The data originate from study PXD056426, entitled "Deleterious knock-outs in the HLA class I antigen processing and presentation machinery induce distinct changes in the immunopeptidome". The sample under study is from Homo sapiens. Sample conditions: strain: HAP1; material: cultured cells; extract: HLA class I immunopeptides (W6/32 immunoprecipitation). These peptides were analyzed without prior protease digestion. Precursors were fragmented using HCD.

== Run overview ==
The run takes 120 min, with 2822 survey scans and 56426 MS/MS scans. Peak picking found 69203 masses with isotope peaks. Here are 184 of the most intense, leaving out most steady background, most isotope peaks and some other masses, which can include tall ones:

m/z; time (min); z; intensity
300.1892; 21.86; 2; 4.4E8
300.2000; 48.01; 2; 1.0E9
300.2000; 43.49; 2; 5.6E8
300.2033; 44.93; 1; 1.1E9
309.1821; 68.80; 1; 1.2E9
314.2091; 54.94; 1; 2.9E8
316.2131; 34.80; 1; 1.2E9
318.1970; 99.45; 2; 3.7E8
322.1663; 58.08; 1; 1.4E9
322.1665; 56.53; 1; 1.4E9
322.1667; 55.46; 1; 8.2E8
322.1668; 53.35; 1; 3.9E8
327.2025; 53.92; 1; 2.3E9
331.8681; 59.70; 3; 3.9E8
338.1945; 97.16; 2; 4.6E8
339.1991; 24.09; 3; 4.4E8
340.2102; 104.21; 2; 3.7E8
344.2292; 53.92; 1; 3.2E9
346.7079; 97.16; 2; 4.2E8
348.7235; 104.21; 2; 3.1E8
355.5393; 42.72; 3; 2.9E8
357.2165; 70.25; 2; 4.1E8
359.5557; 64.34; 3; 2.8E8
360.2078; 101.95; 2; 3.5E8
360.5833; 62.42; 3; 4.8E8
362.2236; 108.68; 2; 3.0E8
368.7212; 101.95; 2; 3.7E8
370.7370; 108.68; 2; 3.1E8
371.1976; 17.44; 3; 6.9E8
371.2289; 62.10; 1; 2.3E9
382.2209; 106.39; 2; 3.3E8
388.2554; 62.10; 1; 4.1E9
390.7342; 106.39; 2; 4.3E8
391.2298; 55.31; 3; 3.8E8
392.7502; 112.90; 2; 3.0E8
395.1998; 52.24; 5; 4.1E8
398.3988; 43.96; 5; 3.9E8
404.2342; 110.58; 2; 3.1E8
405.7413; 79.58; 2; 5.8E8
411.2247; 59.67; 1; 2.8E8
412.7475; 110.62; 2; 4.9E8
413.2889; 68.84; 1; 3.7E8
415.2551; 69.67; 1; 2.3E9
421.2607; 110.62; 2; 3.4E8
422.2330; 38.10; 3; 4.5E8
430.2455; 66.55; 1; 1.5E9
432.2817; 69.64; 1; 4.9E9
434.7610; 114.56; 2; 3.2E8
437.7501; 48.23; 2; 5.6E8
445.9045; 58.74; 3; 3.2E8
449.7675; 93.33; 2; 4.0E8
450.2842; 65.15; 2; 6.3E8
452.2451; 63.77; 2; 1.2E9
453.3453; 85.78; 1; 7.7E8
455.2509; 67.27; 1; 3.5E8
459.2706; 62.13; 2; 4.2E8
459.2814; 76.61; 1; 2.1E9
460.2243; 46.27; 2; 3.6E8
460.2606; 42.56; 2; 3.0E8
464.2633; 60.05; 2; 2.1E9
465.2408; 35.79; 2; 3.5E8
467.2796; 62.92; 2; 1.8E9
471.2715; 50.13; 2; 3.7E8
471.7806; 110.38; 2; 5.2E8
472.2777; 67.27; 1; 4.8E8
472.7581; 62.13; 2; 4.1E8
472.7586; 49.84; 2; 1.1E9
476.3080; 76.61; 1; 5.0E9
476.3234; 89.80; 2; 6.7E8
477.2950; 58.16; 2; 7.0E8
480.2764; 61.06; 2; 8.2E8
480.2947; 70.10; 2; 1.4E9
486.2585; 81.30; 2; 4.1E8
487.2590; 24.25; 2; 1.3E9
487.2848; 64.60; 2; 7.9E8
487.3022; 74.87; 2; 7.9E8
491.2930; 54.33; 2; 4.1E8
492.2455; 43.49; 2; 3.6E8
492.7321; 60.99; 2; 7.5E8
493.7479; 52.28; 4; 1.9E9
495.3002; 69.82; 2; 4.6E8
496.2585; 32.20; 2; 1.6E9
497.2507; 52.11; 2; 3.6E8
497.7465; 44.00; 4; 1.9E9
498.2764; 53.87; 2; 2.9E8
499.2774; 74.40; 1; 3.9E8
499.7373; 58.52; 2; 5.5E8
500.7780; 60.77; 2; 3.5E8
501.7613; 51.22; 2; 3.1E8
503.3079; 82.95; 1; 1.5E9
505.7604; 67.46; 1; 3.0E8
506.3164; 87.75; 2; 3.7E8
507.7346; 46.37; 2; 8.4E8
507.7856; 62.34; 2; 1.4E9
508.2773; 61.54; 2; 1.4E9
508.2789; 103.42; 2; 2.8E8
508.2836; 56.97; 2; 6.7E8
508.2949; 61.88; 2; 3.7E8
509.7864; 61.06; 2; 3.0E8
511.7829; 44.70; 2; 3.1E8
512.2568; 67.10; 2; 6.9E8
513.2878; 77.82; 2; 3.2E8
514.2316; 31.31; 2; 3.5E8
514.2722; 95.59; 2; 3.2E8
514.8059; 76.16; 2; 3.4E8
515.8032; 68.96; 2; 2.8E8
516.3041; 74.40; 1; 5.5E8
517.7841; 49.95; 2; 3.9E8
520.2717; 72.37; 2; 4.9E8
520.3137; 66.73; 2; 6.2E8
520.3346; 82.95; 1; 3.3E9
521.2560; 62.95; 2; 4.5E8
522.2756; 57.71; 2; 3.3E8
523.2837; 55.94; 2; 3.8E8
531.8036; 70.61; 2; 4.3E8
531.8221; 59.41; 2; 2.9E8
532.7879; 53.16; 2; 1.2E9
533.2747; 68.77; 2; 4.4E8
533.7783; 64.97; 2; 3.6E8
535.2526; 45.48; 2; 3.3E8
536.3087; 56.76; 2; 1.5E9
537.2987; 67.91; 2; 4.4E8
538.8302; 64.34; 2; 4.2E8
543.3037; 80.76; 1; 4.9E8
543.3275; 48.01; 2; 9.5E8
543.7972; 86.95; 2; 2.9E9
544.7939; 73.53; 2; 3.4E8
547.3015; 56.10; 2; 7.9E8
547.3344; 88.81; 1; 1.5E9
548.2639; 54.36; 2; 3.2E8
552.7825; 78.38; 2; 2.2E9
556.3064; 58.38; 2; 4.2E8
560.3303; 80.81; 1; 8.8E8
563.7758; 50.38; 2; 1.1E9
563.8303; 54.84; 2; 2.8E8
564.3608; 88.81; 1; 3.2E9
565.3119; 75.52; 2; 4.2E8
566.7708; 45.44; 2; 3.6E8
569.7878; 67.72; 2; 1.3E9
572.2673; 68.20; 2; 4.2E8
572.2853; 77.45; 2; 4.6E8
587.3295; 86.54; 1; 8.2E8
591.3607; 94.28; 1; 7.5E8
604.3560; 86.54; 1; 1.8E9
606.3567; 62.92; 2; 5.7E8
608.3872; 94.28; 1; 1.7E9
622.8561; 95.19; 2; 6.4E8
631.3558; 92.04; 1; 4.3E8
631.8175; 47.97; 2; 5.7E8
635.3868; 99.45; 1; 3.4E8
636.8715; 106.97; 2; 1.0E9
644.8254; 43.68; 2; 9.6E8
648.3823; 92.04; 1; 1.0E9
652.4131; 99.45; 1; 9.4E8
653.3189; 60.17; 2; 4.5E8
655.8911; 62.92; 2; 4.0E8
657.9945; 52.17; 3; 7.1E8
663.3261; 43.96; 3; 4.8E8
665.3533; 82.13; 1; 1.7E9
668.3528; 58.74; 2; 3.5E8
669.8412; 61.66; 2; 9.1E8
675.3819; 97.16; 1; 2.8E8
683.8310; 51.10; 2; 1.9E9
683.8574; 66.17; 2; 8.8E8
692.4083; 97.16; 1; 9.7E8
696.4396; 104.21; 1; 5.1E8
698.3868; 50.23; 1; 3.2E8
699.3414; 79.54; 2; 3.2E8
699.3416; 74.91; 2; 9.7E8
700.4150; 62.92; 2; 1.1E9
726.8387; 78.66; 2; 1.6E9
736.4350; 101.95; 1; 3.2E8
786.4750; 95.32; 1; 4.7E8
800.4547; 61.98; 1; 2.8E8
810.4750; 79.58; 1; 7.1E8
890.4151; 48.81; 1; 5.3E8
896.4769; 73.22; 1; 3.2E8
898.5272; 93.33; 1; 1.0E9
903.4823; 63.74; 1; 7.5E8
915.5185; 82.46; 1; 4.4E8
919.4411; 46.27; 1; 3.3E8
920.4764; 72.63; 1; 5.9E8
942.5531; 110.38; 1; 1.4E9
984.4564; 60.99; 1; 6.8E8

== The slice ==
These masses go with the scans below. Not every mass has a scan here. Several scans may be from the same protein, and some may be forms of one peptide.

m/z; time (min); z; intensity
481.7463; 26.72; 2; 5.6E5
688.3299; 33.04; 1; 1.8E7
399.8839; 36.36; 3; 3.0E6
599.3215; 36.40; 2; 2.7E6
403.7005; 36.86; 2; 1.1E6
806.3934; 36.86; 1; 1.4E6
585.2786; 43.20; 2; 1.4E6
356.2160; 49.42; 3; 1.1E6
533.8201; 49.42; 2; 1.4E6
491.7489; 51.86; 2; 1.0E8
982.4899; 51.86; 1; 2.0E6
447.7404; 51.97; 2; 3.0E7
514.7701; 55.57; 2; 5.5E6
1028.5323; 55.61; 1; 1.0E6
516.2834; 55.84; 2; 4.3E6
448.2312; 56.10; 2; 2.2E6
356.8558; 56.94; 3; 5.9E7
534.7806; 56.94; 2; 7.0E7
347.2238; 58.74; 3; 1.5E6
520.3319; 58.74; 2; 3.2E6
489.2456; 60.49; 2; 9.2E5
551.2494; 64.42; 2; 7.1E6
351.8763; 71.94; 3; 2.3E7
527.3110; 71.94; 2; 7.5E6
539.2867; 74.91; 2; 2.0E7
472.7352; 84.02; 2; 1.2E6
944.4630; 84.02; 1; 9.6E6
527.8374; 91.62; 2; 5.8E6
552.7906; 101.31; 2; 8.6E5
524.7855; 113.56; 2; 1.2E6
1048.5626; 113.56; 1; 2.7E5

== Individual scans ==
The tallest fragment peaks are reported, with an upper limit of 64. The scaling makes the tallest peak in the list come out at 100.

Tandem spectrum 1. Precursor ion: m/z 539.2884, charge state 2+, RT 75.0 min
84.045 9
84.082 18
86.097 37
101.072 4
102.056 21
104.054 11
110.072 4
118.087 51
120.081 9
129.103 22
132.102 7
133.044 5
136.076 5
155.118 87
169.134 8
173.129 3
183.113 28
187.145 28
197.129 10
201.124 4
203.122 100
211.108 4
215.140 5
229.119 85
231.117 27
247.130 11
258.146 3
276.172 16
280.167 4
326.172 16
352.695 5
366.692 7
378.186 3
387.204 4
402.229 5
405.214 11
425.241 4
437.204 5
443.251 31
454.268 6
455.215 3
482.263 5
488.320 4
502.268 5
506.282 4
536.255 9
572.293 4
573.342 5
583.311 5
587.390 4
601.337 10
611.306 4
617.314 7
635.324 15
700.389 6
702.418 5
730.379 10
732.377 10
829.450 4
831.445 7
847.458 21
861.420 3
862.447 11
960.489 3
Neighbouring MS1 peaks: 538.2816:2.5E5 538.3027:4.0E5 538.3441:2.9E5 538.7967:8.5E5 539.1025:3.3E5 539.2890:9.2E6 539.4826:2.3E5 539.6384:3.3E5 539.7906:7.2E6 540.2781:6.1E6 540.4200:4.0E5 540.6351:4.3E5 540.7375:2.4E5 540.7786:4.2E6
Explained peaks: 118.087 -> y1, 247.130 -> y2, 443.251 -> y4, 572.293 -> y5, 700.389 -> y6, 847.458 -> y7, 231.117 -> b2, 378.186 -> b3, 506.282 -> b4, 635.324 -> b5, 732.377 -> b6, 366.692 -> b6²⁺, 831.445 -> b7, 960.489 -> b8, 229.119 -> y2-H2O, 425.241 -> y4-H2O, 829.450 -> y7-H2O, 617.314 -> b5-H2O, 203.122 -> a2, 169.134 -> internal-PV-CO, 197.129 -> internal-PV, 258.146 -> internal-KE, 276.172 -> internal-FK, 326.172 -> internal-EPV, 387.204 -> internal-FKE-H2O, 405.214 -> internal-FKE, 454.268 -> internal-KEPV, 455.215 -> internal-EPVE, 502.268 -> internal-FKEP, 536.255 -> internal-MFKE, 84.045 -> imm. E-H2O, 84.082 -> imm. K-NH3, 102.056 -> imm. E, 104.054 -> imm. M, 120.081 -> imm. F
Possible sequences:
  VMFKEPVEV: firm

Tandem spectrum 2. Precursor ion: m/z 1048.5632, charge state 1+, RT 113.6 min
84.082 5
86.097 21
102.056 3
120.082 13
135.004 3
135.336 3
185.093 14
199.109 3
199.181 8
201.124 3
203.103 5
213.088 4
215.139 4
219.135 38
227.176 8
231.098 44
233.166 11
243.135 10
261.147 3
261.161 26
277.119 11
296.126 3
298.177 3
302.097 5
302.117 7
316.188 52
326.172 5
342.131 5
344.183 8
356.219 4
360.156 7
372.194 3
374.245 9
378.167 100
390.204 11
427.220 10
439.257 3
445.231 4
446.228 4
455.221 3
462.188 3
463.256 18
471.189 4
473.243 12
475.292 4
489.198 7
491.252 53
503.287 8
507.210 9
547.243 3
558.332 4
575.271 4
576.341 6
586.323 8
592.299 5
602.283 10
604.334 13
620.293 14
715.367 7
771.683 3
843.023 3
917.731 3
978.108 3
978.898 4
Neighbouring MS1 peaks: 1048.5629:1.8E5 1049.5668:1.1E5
Explained peaks: 219.135 -> y2, 316.188 -> y3, 445.231 -> y4, 231.098 -> b2, 378.167 -> b3, 491.252 -> b4, 604.334 -> b5, 201.124 -> y2-H2O, 298.177 -> y3-H2O, 427.220 -> y4-H2O, 473.243 -> b4-H2O, 586.323 -> b5-H2O, 715.367 -> b6-H2O, 203.103 -> a2, 463.256 -> a4, 576.341 -> a5, 185.093 -> internal-PS, 199.181 -> internal-LI-CO, 215.139 -> internal-IE-CO, 227.176 -> internal-LI, 233.166 -> internal-FL-CO, 243.135 -> internal-IE, 261.161 -> internal-FL, 277.119 -> internal-EF, 356.219 -> internal-LIE, 372.194 -> internal-EFL-H2O, 374.245 -> internal-FLI, 390.204 -> internal-EFL, 503.287 -> internal-EFLI, 86.097 -> imm. L/I, 102.056 -> imm. E, 120.082 -> imm. F
Possible sequences:
  TEFLIEPSL: firm

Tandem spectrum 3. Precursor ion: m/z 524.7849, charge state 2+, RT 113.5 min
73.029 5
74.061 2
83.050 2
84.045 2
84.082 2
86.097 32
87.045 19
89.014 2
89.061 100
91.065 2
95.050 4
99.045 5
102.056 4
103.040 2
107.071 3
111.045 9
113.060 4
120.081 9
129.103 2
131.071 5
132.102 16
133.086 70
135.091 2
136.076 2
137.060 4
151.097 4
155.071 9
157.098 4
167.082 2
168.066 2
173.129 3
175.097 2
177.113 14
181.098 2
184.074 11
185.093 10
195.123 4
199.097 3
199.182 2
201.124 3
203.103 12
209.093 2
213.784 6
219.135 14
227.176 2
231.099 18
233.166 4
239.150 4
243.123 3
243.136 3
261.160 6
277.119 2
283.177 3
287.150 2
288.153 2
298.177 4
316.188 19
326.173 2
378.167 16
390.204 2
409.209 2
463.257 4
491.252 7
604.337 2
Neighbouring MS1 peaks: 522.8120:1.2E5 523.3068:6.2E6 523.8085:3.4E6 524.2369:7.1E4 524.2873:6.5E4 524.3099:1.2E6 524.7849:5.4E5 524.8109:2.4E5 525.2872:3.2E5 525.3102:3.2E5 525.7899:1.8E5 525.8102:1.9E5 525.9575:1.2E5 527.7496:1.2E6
The same neutral mass as scan 2, in a different charge state and at about the same time. Recurring here: scan 2's b2, b3, b4, b5, y2 and y3.
Explained peaks: 132.102 -> y1, 219.135 -> y2, 316.188 -> y3, 231.099 -> b2, 378.167 -> b3, 491.252 -> b4, 604.337 -> b5, 201.124 -> y2-H2O, 298.177 -> y3-H2O, 74.061 -> a1, 203.103 -> a2, 463.257 -> a4, 390.204 -> internal-EFL, 84.045 -> imm. E-H2O, 86.097 -> imm. L/I, 102.056 -> imm. E, 120.081 -> imm. F
Possible sequences:
  TEFLIEPSL: firm

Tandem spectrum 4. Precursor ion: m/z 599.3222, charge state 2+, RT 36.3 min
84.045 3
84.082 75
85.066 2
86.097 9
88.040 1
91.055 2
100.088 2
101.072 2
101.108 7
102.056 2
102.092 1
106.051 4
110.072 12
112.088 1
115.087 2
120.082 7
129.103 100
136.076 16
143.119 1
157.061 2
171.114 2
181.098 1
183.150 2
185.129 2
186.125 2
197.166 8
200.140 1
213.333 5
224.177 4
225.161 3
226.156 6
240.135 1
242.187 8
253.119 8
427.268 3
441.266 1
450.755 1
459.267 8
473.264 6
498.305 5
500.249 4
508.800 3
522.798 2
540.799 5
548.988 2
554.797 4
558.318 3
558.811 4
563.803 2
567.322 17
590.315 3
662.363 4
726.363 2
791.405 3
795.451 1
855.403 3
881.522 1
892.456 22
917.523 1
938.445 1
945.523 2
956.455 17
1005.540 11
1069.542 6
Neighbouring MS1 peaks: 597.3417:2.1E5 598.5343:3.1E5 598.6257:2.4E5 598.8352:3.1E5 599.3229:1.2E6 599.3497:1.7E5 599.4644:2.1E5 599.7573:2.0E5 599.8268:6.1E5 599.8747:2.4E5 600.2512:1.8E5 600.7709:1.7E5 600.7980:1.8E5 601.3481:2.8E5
Explained peaks: 253.119 -> y2, 726.363 -> y6, 855.403 -> y7, 956.455 -> y8, 1069.542 -> y9, 242.187 -> b2, 945.523 -> b8, 473.264 -> b8²⁺, 554.797 -> b9²⁺, 662.363 -> y6-CH4SO, 791.405 -> y7-CH4SO, 892.456 -> y8-CH4SO, 938.445 -> y8-H2O, 1005.540 -> y9-CH4SO, 224.177 -> b2-H2O, 225.161 -> b2-NH3, 881.522 -> b8-CH4SO, 101.108 -> a1, 917.523 -> a8, 567.322 -> precursor-CH4SO²⁺, 590.315 -> precursor-H2O²⁺, 84.045 -> imm. E-H2O, 84.082 -> imm. K-NH3, 86.097 -> imm. L/I, 102.056 -> imm. E, 112.088 -> imm. R-NH3, 136.076 -> imm. Y
Possible sequences:
  KLTEM(ox)RGIYA: firm

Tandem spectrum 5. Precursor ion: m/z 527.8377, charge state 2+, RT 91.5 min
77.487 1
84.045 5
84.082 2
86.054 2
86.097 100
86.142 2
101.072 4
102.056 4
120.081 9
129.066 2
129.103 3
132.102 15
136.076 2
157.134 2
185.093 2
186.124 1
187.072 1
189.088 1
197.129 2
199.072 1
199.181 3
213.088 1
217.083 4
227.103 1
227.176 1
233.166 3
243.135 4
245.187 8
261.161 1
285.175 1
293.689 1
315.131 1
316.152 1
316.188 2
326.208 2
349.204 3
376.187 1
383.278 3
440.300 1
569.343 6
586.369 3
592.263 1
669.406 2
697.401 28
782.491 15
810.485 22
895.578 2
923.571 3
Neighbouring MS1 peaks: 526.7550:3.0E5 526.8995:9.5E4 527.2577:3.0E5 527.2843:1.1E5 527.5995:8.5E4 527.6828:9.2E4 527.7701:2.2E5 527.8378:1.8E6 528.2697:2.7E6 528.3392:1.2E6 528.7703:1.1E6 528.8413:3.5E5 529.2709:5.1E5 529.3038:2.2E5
Explained peaks: 132.102 -> y1, 245.187 -> y2, 383.278 -> b3, 440.300 -> b4, 569.343 -> b5, 285.175 -> b5²⁺, 697.401 -> b6, 349.204 -> b6²⁺, 810.485 -> b7, 923.571 -> b8, 227.176 -> y2-H2O, 669.406 -> a6, 782.491 -> a7, 895.578 -> a8, 187.072 -> internal-GE, 315.131 -> internal-GEQ, 84.045 -> imm. E-H2O, 86.097 -> imm. L/I, 101.072 -> imm. Q, 102.056 -> imm. E
Possible sequences:
  RLLGEQIIL: fair
  TTRIPQLLL: speculative

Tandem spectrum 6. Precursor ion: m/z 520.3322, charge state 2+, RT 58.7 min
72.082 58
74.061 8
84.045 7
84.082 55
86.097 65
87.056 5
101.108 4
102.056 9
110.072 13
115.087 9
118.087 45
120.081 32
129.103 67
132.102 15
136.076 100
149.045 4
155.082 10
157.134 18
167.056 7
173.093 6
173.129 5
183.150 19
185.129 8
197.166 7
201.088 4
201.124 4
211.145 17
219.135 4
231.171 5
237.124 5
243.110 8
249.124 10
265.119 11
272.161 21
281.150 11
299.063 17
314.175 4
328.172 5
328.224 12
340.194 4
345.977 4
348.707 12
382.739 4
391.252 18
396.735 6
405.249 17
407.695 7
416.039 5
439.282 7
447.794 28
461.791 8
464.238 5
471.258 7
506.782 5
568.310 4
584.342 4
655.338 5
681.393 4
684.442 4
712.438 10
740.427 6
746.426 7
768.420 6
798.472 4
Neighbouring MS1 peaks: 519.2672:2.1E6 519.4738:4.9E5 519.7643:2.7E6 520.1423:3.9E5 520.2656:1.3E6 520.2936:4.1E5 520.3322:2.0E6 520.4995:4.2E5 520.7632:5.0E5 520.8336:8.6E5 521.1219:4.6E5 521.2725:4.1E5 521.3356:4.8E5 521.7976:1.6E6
Explained peaks: 118.087 -> y1, 231.171 -> y2, 328.224 -> y3, 798.472 -> y7, 712.438 -> b6, 405.249 -> b7²⁺, 461.791 -> b8²⁺, 396.735 -> b7-NH3²⁺, 101.108 -> a1, 684.442 -> a6, 471.258 -> internal-INKD, 72.082 -> imm. V, 84.082 -> imm. K-NH3, 86.097 -> imm. L/I, 87.056 -> imm. N
Possible sequences:
  KINKDLPLV: firm

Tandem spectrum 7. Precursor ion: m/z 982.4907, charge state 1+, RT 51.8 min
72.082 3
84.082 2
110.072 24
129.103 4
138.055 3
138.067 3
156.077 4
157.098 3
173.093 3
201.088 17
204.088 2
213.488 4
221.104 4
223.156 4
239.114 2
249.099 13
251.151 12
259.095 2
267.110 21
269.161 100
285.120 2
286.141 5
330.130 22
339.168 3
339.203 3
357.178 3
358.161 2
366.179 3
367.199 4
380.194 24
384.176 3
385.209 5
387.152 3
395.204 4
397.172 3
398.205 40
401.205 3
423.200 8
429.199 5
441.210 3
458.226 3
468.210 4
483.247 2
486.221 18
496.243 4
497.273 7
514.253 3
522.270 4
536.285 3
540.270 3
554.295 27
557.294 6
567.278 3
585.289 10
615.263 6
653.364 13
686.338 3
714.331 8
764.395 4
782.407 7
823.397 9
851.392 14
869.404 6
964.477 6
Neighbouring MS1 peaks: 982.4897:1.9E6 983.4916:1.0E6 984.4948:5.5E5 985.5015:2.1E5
Explained peaks: 269.161 -> y2, 398.205 -> y3, 497.273 -> y4, 554.295 -> y5, 653.364 -> y6, 782.407 -> y7, 201.088 -> b2, 330.130 -> b3, 429.199 -> b4, 486.221 -> b5, 585.289 -> b6, 714.331 -> b7, 851.392 -> b8, 251.151 -> y2-H2O, 380.194 -> y3-H2O, 536.285 -> y5-H2O, 764.395 -> y7-H2O, 468.210 -> b5-H2O, 567.278 -> b6-H2O, 173.093 -> a2, 401.205 -> a4, 458.226 -> a5, 557.294 -> a6, 686.338 -> a7, 823.397 -> a8, 964.477 -> precursor-H2O, 129.103 -> internal-VG-CO, 157.098 -> internal-VG, 239.114 -> internal-EH-CO, 249.099 -> internal-EH-H2O, 259.095 -> internal-EE, 267.110 -> internal-EH, 286.141 -> internal-EVG, 358.161 -> internal-EEV, 366.179 -> internal-VEH, 385.209 -> internal-EVGV, 423.200 -> internal-GVEH, 72.082 -> imm. V, 110.072 -> imm. H
Possible sequences:
  AEEVGVEHL: firm

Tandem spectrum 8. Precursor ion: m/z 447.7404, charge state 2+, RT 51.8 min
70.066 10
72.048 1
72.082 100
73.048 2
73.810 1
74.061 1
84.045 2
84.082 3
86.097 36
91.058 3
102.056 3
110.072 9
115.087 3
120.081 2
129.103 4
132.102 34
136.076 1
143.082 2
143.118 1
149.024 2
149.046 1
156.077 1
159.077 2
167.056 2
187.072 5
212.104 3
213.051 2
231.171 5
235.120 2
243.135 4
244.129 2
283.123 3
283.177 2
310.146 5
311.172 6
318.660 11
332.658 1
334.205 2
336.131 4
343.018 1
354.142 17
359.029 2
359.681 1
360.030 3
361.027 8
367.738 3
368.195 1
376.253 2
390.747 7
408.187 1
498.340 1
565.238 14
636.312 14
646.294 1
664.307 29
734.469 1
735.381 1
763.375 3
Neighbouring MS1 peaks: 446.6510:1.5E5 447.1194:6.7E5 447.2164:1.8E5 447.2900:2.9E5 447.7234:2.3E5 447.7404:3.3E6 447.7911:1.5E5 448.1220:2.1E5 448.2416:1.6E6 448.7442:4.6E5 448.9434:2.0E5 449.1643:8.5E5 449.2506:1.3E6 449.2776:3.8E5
Explained peaks: 132.102 -> y1, 231.171 -> y2, 354.142 -> b3, 565.238 -> b5, 283.123 -> b5²⁺, 664.307 -> b6, 332.658 -> b6²⁺, 763.375 -> b7, 336.131 -> b3-H2O, 646.294 -> b6-H2O, 636.312 -> a6, 735.381 -> a7, 212.104 -> internal-PN, 235.120 -> internal-HP, 311.172 -> internal-PNV, 70.066 -> imm. P, 72.082 -> imm. V, 84.045 -> imm. E-H2O, 86.097 -> imm. L/I, 102.056 -> imm. E, 110.072 -> imm. H
Possible sequences:
  SEHPNVVL: good

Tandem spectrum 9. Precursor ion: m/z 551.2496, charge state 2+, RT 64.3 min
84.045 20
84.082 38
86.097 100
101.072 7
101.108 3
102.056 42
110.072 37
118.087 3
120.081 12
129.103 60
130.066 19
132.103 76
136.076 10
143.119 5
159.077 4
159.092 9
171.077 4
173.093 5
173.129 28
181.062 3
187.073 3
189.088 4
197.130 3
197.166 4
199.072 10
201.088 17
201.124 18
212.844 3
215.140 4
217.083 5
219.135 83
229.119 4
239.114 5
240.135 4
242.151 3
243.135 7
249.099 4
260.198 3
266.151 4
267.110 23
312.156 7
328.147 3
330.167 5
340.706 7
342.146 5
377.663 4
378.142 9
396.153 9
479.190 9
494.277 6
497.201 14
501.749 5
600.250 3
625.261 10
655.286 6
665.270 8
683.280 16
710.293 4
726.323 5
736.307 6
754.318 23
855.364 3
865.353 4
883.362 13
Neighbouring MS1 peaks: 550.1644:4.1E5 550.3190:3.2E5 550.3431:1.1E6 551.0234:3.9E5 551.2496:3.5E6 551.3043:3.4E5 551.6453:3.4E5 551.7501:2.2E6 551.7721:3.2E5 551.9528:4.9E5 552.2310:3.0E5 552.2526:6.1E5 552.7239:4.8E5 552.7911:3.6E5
Explained peaks: 132.103 -> y1, 219.135 -> y2, 267.110 -> b2, 396.153 -> b3, 497.201 -> b4, 683.280 -> b5, 342.146 -> b5²⁺, 754.318 -> b6, 377.663 -> b6²⁺, 883.362 -> b7, 201.124 -> y2-H2O, 330.167 -> y3-H2O, 378.142 -> b3-H2O, 479.190 -> b4-H2O, 665.270 -> b5-H2O, 736.307 -> b6-H2O, 865.353 -> b7-H2O, 239.114 -> a2, 655.286 -> a5, 726.323 -> a6, 855.364 -> a7, 173.093 -> internal-AE-CO, 189.088 -> internal-ES-CO, 199.072 -> internal-ES-H2O, 201.088 -> internal-AE, 217.083 -> internal-ES, 84.045 -> imm. E-H2O, 86.097 -> imm. L/I, 102.056 -> imm. E, 110.072 -> imm. H, 159.092 -> imm. W
Possible sequences:
  HEETWAESL: firm

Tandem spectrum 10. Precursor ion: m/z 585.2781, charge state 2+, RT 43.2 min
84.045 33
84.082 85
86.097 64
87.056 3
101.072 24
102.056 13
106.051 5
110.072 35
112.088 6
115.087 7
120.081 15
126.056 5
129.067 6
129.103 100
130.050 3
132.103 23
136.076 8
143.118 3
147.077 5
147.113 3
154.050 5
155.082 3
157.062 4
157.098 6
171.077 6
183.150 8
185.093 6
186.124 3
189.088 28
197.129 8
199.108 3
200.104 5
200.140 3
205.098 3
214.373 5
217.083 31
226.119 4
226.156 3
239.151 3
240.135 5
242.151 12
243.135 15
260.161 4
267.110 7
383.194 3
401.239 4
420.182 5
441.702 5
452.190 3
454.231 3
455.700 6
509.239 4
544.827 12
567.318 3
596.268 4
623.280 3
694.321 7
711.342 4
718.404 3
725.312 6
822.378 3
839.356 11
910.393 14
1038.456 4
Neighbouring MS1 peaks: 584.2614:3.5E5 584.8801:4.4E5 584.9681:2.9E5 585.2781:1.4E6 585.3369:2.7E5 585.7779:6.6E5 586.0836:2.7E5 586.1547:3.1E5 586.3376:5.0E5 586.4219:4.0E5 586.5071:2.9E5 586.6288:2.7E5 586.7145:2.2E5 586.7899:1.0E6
Explained peaks: 132.103 -> y1, 260.161 -> y2, 711.342 -> y6, 217.083 -> b2, 596.268 -> b5, 725.312 -> b6, 839.356 -> b7, 420.182 -> b7²⁺, 910.393 -> b8, 455.700 -> b8²⁺, 1038.456 -> b9, 242.151 -> y2-H2O, 243.135 -> y2-NH3, 694.321 -> y6-NH3, 822.378 -> y7-H2O, 189.088 -> a2, 452.190 -> internal-HENA, 509.239 -> internal-ELEH, 84.045 -> imm. E-H2O, 86.097 -> imm. L/I, 87.056 -> imm. N, 101.072 -> imm. Q, 102.056 -> imm. E, 110.072 -> imm. H
Possible sequences:
  SELEHENAQL: firm

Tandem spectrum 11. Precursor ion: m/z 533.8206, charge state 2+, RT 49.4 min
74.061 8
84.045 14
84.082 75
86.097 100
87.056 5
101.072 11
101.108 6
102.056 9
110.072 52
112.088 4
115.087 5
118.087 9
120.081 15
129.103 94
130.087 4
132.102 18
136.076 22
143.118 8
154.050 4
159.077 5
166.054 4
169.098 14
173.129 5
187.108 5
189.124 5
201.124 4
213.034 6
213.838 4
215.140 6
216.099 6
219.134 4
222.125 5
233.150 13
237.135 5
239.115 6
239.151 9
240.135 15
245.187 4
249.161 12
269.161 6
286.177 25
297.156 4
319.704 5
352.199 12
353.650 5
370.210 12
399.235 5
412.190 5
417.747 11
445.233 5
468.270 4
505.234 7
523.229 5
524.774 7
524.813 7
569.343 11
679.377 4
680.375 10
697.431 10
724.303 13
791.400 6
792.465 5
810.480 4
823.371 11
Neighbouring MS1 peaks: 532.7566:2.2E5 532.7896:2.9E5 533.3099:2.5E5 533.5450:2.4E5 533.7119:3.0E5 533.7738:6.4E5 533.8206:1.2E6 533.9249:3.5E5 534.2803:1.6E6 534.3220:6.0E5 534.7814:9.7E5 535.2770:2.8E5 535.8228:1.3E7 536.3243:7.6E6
Explained peaks: 132.102 -> y1, 233.150 -> y2, 370.210 -> y3, 810.480 -> y7, 697.431 -> b6, 417.747 -> b7²⁺, 468.270 -> b8²⁺, 215.140 -> y2-H2O, 352.199 -> y3-H2O, 679.377 -> y6-H2O, 792.465 -> y7-H2O, 239.151 -> b2-H2O, 240.135 -> b2-NH3, 101.108 -> a1, 524.813 -> precursor-H2O²⁺, 74.061 -> imm. T, 84.045 -> imm. E-H2O, 84.082 -> imm. K-NH3, 86.097 -> imm. L/I, 101.072 -> imm. Q, 102.056 -> imm. E, 110.072 -> imm. H
Possible sequences:
  KQLEVVHTL: firm

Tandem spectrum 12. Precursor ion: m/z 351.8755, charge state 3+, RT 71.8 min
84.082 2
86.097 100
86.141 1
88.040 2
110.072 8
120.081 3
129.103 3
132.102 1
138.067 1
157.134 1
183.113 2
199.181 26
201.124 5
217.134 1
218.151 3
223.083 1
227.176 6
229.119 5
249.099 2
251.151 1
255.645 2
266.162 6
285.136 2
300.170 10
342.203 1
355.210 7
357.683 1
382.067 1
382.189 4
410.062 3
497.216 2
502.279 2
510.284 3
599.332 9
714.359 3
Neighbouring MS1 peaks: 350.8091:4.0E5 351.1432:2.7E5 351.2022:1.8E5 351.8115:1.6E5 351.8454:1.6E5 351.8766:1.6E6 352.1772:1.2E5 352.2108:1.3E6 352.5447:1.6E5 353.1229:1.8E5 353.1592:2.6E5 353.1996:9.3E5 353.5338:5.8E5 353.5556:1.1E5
Explained peaks: 218.151 -> y2, 355.210 -> y3, 502.279 -> y4, 599.332 -> y5, 300.170 -> y5²⁺, 714.359 -> y6, 357.683 -> y6²⁺, 227.176 -> b2, 201.124 -> y2-NH3, 199.181 -> a2, 229.119 -> internal-ID, 266.162 -> internal-HK, 285.136 -> internal-FH, 342.203 -> internal-LID, 382.189 -> internal-PFH, 497.216 -> internal-DPFH, 510.284 -> internal-PFHK, 84.082 -> imm. K-NH3, 86.097 -> imm. L/I, 88.040 -> imm. D, 110.072 -> imm. H, 120.081 -> imm. F
Possible sequences:
  ILIDPFHKA: firm

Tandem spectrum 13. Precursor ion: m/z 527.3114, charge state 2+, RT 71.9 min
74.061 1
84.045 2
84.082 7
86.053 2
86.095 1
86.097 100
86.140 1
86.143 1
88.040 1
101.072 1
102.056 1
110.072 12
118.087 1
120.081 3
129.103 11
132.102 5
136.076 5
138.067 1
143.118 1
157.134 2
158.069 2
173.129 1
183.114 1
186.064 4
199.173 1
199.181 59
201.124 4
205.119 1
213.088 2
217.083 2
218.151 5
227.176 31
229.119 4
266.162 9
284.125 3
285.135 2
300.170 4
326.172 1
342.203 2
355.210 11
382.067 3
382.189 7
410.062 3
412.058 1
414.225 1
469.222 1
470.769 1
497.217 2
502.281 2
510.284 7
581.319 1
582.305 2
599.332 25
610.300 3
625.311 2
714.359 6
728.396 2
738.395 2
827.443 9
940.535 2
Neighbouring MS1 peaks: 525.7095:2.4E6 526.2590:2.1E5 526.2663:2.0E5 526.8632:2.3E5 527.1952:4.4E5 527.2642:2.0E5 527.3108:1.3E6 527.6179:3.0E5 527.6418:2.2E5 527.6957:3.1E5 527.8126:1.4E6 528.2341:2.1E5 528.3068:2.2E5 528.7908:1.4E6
The same neutral mass as scan 12, in a different charge state and at about the same time. Shared peaks include that scan's b2, y2, y3, y4, y5, y5²⁺ and y6.
Explained peaks: 218.151 -> y2, 355.210 -> y3, 502.281 -> y4, 599.332 -> y5, 300.170 -> y5²⁺, 714.359 -> y6, 827.443 -> y7, 414.225 -> y7²⁺, 940.535 -> y8, 470.769 -> y8²⁺, 227.176 -> b2, 201.124 -> y2-NH3, 582.305 -> y5-NH3, 199.181 -> a2, 213.088 -> internal-DP, 229.119 -> internal-ID, 266.162 -> internal-HK, 285.135 -> internal-FH, 326.172 -> internal-IDP, 342.203 -> internal-LID, 382.189 -> internal-PFH, 497.217 -> internal-DPFH, 510.284 -> internal-PFHK, 84.082 -> imm. K-NH3, 86.097 -> imm. L/I, 88.040 -> imm. D, 110.072 -> imm. H, 120.081 -> imm. F
Possible sequences:
  ILIDPFHKA: firm

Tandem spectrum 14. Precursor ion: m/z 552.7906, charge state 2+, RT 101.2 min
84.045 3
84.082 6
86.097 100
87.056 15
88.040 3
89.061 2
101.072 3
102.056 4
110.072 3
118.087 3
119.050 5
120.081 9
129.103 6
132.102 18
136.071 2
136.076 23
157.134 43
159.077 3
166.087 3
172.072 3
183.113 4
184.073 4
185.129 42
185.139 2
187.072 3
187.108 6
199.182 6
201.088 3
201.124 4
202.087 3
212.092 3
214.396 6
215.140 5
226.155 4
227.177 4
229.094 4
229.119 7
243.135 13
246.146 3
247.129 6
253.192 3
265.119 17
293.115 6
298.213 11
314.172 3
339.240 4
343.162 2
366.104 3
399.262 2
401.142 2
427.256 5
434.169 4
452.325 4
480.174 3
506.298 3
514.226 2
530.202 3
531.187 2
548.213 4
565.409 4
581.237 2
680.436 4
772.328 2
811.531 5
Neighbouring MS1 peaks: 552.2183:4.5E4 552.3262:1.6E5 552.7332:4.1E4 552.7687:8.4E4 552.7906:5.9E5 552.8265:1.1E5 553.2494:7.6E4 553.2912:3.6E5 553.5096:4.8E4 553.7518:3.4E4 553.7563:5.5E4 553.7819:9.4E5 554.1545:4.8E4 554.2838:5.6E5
Explained peaks: 132.102 -> y1, 246.146 -> y2, 185.129 -> b2, 298.213 -> b3, 427.256 -> b4, 229.119 -> y2-NH3, 343.162 -> y3-NH3, 514.226 -> y5-NH3, 157.134 -> a2, 399.262 -> a4, 172.072 -> internal-GN, 199.182 -> internal-LL-CO, 215.140 -> internal-LE-CO, 227.177 -> internal-LL, 229.094 -> internal-NN, 243.135 -> internal-LE, 84.045 -> imm. E-H2O, 86.097 -> imm. L/I, 87.056 -> imm. N, 102.056 -> imm. E, 120.081 -> imm. F
Possible sequences:
  ALLEFGNNNL: firm

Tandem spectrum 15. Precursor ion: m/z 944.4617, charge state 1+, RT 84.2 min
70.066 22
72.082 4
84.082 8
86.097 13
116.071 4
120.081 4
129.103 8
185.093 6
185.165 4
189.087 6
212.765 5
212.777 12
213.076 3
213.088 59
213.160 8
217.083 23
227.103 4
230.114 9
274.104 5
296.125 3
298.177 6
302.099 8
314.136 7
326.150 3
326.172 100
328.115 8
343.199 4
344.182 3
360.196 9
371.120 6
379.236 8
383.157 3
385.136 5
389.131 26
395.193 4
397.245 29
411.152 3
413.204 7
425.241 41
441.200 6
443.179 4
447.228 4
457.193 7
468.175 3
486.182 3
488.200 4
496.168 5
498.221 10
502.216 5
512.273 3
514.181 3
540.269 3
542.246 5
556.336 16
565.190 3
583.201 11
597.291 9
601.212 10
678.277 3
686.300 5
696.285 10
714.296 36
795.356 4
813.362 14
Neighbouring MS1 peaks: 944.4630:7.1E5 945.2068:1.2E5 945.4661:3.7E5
Explained peaks: 556.336 -> y5, 217.083 -> b2, 274.104 -> b3, 389.131 -> b4, 486.182 -> b5, 601.212 -> b6, 714.296 -> b7, 813.362 -> b8, 213.160 -> y2-H2O, 371.120 -> b4-H2O, 468.175 -> b5-H2O, 583.201 -> b6-H2O, 696.285 -> b7-H2O, 795.356 -> b8-H2O, 189.087 -> a2, 686.300 -> a7, 302.099 -> internal-EGD, 326.172 -> internal-PDL, 328.115 -> internal-DPD, 385.136 -> internal-GDPD, 425.241 -> internal-PDLV, 441.200 -> internal-DPDL, 70.066 -> imm. P, 72.082 -> imm. V, 86.097 -> imm. L/I
Possible sequences:
  SEGDPDLVL: firm

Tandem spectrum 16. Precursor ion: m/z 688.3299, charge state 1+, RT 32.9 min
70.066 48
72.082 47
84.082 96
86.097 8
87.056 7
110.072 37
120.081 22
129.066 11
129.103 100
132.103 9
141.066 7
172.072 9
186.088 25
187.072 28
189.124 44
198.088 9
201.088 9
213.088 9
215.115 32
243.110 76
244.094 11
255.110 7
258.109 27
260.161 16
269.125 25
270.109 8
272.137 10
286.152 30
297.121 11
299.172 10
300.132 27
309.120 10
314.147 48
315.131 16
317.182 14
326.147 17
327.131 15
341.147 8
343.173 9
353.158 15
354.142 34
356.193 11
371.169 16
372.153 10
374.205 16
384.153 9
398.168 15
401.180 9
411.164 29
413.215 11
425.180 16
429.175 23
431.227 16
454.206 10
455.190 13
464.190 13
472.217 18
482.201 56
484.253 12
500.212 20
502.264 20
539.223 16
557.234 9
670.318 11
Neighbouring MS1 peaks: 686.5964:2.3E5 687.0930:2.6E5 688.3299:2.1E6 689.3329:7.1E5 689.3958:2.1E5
Explained peaks: 132.103 -> y1, 189.124 -> y2, 260.161 -> y3, 317.182 -> y4, 374.205 -> y5, 431.227 -> y6, 502.264 -> y7, 187.072 -> b2, 258.109 -> b3, 315.131 -> b4, 372.153 -> b5, 429.175 -> b6, 500.212 -> b7, 557.234 -> b8, 299.172 -> y4-H2O, 297.121 -> b4-H2O, 354.142 -> b5-H2O, 411.164 -> b6-H2O, 482.201 -> b7-H2O, 539.223 -> b8-H2O, 401.180 -> a6, 472.217 -> a7, 670.318 -> precursor-H2O, 172.072 -> internal-GGG, 186.088 -> internal-AGG, 243.110 -> internal-AGGG, 86.097 -> imm. L/I
Possible sequences:
  GEAGGGAGL: firm

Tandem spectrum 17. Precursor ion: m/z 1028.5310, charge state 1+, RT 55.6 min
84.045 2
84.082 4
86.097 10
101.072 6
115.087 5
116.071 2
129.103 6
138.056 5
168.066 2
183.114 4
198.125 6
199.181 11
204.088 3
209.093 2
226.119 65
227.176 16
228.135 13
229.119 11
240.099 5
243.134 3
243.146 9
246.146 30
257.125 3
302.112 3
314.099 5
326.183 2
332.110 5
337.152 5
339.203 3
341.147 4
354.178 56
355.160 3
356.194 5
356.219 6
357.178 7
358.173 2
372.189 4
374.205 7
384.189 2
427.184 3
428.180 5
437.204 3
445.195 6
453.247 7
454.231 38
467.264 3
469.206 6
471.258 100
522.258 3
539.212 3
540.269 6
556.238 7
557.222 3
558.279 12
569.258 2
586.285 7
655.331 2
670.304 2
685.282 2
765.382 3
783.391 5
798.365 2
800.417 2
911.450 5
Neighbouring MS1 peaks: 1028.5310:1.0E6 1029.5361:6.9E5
Explained peaks: 246.146 -> y2, 374.205 -> y3, 471.258 -> y4, 586.285 -> y5, 227.176 -> b2, 356.219 -> b3, 558.279 -> b5, 655.331 -> b6, 783.391 -> b7, 911.450 -> b8, 228.135 -> y2-H2O, 356.194 -> y3-H2O, 453.247 -> y4-H2O, 454.231 -> y4-NH3, 569.258 -> y5-NH3, 540.269 -> b5-H2O, 765.382 -> b7-H2O, 199.181 -> a2, 198.125 -> internal-PQ-CO, 226.119 -> internal-PQ, 243.134 -> internal-LE, 257.125 -> internal-QQ, 314.099 -> internal-ESD-H2O, 332.110 -> internal-ESD, 341.147 -> internal-DPQ, 354.178 -> internal-PQQ, 428.180 -> internal-SDPQ, 445.195 -> internal-LESD, 469.206 -> internal-DPQQ, 84.045 -> imm. E-H2O, 86.097 -> imm. L/I, 101.072 -> imm. Q
Possible sequences:
  ILESDPQQV: firm

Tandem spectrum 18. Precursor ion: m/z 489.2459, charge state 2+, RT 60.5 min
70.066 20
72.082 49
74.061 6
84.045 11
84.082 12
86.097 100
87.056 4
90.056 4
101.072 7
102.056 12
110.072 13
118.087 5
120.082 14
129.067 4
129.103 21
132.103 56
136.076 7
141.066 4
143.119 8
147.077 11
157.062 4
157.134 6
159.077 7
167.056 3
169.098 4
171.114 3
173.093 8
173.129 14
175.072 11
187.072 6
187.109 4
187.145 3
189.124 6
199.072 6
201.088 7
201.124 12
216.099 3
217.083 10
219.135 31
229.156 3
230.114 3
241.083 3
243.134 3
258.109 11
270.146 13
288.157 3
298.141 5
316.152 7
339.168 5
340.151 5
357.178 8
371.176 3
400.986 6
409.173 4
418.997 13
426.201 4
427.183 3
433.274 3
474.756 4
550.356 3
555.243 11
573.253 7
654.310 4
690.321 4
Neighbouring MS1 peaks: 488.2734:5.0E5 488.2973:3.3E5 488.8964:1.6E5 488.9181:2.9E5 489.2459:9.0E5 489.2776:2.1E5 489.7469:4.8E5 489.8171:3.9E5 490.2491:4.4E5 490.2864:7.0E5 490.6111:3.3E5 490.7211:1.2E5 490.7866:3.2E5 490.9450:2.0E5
Explained peaks: 132.103 -> y1, 219.135 -> y2, 258.109 -> b2, 357.178 -> b3, 573.253 -> b5, 201.124 -> y2-H2O, 288.157 -> y3-H2O, 241.083 -> b2-NH3, 339.168 -> b3-H2O, 340.151 -> b3-NH3, 426.201 -> b4-H2O, 427.183 -> b4-NH3, 555.243 -> b5-H2O, 654.310 -> b6-H2O, 101.072 -> a1, 230.114 -> a2, 147.077 -> internal-SS-CO, 157.062 -> internal-SS-H2O, 169.098 -> internal-VS-H2O, 175.072 -> internal-SS, 187.109 -> internal-VS, 199.072 -> internal-SE-H2O, 217.083 -> internal-SE, 298.141 -> internal-EVS-H2O, 316.152 -> internal-EVS, 72.082 -> imm. V, 84.045 -> imm. E-H2O, 86.097 -> imm. L/I, 102.056 -> imm. E
Possible sequences:
  QEVSEVSSL: firm

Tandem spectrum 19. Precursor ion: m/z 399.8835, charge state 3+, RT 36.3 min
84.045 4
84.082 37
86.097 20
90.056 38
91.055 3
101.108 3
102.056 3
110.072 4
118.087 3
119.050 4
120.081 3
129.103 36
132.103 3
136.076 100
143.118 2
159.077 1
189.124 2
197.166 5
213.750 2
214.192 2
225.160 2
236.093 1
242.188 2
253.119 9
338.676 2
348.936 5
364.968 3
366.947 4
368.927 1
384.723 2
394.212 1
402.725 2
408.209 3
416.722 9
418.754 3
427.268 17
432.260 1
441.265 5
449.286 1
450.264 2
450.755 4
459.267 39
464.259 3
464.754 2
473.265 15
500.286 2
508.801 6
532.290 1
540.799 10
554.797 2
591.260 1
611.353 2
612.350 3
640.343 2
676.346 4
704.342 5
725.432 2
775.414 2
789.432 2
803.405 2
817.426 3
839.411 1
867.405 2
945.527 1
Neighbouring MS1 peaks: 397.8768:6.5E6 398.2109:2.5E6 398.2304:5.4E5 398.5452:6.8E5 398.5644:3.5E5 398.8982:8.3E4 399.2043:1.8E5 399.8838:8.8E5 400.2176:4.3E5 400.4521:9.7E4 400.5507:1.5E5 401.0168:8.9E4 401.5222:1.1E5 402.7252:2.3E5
The same neutral mass as scan 4, in a different charge state and at about the same time. Shared peaks include scan 4's b2, b8, b8²⁺, b9²⁺ and y2.
Explained peaks: 90.056 -> y1, 253.119 -> y2, 242.188 -> b2, 775.414 -> b6, 416.722 -> b7²⁺, 945.527 -> b8, 473.265 -> b8²⁺, 554.797 -> b9²⁺, 225.160 -> b2-NH3, 408.209 -> b7-NH3²⁺, 464.259 -> b8-H2O²⁺, 464.754 -> b8-NH3²⁺, 101.108 -> a1, 214.192 -> a2, 394.212 -> precursor-NH3³⁺, 84.045 -> imm. E-H2O, 84.082 -> imm. K-NH3, 86.097 -> imm. L/I, 102.056 -> imm. E, 136.076 -> imm. Y
Possible sequences:
  KLTEM(ox)RGIYA: firm

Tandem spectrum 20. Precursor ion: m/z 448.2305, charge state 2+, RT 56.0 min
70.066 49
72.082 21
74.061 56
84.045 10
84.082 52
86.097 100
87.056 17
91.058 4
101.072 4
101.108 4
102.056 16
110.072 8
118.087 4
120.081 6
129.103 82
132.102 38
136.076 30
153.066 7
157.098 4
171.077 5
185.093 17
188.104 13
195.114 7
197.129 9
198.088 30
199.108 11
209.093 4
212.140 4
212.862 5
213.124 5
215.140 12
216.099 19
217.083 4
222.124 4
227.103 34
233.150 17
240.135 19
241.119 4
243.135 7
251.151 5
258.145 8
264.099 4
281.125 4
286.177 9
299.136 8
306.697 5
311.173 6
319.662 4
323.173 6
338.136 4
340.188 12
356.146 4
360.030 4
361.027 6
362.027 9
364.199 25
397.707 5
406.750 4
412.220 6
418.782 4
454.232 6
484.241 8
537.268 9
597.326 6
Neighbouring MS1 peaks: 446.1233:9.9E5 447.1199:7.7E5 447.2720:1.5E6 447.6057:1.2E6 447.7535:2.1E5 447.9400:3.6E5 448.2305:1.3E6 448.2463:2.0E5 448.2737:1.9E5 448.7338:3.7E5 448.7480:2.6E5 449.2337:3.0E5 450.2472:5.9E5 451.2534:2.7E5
Explained peaks: none
Possible sequences: unidentified

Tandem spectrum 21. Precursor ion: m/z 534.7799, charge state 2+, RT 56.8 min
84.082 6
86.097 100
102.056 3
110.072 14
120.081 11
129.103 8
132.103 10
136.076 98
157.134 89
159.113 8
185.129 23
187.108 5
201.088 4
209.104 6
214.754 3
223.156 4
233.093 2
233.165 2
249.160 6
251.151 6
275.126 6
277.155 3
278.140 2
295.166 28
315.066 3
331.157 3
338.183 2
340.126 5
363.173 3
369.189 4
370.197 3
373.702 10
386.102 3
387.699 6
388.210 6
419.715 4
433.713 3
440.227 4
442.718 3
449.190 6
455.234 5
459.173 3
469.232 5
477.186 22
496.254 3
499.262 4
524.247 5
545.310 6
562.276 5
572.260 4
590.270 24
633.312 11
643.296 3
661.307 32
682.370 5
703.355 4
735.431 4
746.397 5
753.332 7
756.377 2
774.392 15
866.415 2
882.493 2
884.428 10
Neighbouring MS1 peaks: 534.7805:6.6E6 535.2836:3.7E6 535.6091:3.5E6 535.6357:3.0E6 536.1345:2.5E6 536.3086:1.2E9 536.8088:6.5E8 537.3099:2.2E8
Explained peaks: 132.103 -> y1, 295.166 -> y2, 545.310 -> y4, 682.370 -> y5, 884.428 -> y7, 442.718 -> y7²⁺, 499.262 -> y8²⁺, 185.129 -> b2, 524.247 -> b5, 661.307 -> b6, 331.157 -> b6²⁺, 774.392 -> b7, 387.699 -> b7²⁺, 469.232 -> b8²⁺, 277.155 -> y2-H2O, 866.415 -> y7-H2O, 433.713 -> y7-H2O²⁺, 643.296 -> b6-H2O, 756.377 -> b7-H2O, 157.134 -> a2, 496.254 -> a5, 633.312 -> a6, 746.397 -> a7, 223.156 -> internal-HI-CO, 251.151 -> internal-HI, 275.126 -> internal-HH, 340.126 -> internal-SDH, 388.210 -> internal-HHI, 477.186 -> internal-SDHH, 86.097 -> imm. L/I, 110.072 -> imm. H, 136.076 -> imm. Y
Possible sequences:
  ALSDHHIYL: firm

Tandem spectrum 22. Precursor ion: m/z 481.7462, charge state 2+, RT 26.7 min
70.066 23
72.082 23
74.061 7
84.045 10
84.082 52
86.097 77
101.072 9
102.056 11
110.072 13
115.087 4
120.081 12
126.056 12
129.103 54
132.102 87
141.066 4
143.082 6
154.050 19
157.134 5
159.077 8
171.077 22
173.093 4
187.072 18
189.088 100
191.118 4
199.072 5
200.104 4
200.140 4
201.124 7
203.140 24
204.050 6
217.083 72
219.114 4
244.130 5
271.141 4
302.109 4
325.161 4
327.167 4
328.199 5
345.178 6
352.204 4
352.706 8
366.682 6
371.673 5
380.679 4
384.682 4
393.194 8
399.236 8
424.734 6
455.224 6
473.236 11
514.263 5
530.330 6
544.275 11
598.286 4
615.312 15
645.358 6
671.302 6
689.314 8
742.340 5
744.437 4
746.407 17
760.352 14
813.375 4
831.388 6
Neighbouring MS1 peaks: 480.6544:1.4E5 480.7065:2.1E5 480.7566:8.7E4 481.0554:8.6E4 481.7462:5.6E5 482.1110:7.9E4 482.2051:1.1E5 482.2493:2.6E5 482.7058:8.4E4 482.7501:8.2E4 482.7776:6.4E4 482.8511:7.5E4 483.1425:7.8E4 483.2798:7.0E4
Explained peaks: 132.102 -> y1, 203.140 -> y2, 530.330 -> y5, 645.358 -> y6, 746.407 -> y7, 217.083 -> b2, 689.314 -> b6, 760.352 -> b7, 380.679 -> b7²⁺, 831.388 -> b8, 199.072 -> b2-H2O, 671.302 -> b6-H2O, 742.340 -> b7-H2O, 371.673 -> b7-H2O²⁺, 813.375 -> b8-H2O, 189.088 -> a2, 473.236 -> precursor-NH3²⁺, 115.087 -> internal-AA-CO, 143.082 -> internal-AA, 200.104 -> internal-QA, 244.130 -> internal-DK, 271.141 -> internal-QAA, 327.167 -> internal-TDK-H2O, 328.199 -> internal-KQA, 345.178 -> internal-TDK, 399.236 -> internal-KQAA, 74.061 -> imm. T, 84.045 -> imm. E-H2O, 84.082 -> imm. K-NH3, 86.097 -> imm. L/I, 101.072 -> imm. Q, 102.056 -> imm. E
Possible sequences:
  SETDKQAAL: good

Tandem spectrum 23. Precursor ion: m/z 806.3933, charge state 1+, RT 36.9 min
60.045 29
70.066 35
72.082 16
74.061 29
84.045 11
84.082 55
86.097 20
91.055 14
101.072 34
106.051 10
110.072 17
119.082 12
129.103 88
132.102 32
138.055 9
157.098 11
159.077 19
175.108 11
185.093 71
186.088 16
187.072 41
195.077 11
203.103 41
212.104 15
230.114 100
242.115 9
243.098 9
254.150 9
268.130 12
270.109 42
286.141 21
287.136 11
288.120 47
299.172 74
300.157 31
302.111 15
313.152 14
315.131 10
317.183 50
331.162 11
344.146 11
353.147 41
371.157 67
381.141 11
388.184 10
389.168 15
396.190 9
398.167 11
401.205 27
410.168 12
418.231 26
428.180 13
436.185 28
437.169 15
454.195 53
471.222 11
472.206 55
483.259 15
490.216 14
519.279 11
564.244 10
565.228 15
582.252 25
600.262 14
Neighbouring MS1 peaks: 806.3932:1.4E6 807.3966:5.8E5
Explained peaks: 132.102 -> y1, 317.183 -> y3, 418.231 -> y4, 519.279 -> y5, 187.072 -> b2, 288.120 -> b3, 389.168 -> b4, 490.216 -> b5, 299.172 -> y3-H2O, 401.205 -> y4-NH3, 371.157 -> b4-H2O, 472.206 -> b5-H2O, 600.262 -> b6-H2O, 159.077 -> a2, 287.136 -> internal-TQG, 313.152 -> internal-TTQ-H2O, 331.162 -> internal-TTQ, 388.184 -> internal-TTQG, 74.061 -> imm. T, 84.045 -> imm. E-H2O, 86.097 -> imm. L/I, 101.072 -> imm. Q
Possible sequences:
  GETTTQGL: firm

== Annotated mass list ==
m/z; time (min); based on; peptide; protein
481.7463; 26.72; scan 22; SETDKQAAL; GOLM1
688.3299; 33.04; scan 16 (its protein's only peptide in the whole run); GEAGGGAGL; PPP1R9B (rests on one peptide)
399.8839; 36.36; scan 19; KLTEM(ox)RGIYA; BCAS4
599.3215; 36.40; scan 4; KLTEM(ox)RGIYA; BCAS4
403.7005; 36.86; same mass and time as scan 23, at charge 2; GETTTQGL; ALDOA (or a close relative)
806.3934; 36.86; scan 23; GETTTQGL; ALDOA (or a close relative)
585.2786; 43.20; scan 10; SELEHENAQL; CEP78
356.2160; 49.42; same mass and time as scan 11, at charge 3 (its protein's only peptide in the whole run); KQLEVVHTL; UFL1 (rests on one peptide)
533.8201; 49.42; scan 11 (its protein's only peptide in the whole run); KQLEVVHTL; UFL1 (rests on one peptide)
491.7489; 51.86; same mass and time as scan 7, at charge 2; AEEVGVEHL; PSMD7
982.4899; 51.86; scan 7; AEEVGVEHL; PSMD7
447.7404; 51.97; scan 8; SEHPNVVL; ZHX1
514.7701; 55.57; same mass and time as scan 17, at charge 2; ILESDPQQV; COPZ1 (or a close relative)
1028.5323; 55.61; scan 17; ILESDPQQV; COPZ1 (or a close relative)
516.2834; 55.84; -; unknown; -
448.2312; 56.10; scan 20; unknown; -
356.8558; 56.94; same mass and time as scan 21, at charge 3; ALSDHHIYL; ALDOA
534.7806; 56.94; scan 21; ALSDHHIYL; ALDOA
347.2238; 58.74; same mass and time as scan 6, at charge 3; KINKDLPLV; CEP78
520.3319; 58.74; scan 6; KINKDLPLV; CEP78
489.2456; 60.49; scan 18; QEVSEVSSL; RLF
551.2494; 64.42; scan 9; HEETWAESL; CEP78
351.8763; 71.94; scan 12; ILIDPFHKA; RPL15
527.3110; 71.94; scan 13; ILIDPFHKA; RPL15
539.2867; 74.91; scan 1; VMFKEPVEV; BTBD2
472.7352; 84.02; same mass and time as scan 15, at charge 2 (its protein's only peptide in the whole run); SEGDPDLVL; DHX35 (rests on one peptide)
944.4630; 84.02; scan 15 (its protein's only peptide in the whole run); SEGDPDLVL; DHX35 (rests on one peptide)
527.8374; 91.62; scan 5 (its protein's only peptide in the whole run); RLLGEQIIL (uncertain); PET117, if the peptide is right (rests on one peptide)
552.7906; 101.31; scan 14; ALLEFGNNNL; RLF
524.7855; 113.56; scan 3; TEFLIEPSL; RLF
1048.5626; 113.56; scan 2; TEFLIEPSL; RLF

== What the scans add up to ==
- Scans 2, 3, 14 and 18: 3 peptides of Zinc finger protein Rlf (RLF, Q13129). These scans cover residues 63-71, 163-172 and 415-423 of its 1914 residues.
- Scans 6, 9 and 10: 3 peptides of Centrosomal protein of 78 kDa (CEP78, Q5JTW2). These scans cover residues 63-71, 208-216 and 485-494 of its 689 residues.
- Scans 21 and 23: 2 peptides of Fructose-bisphosphate aldolase A (ALDOA, P04075). These scans cover residues 121-128 and 216-224 of its 364 residues. 1 of the peptides could also come from a close relative.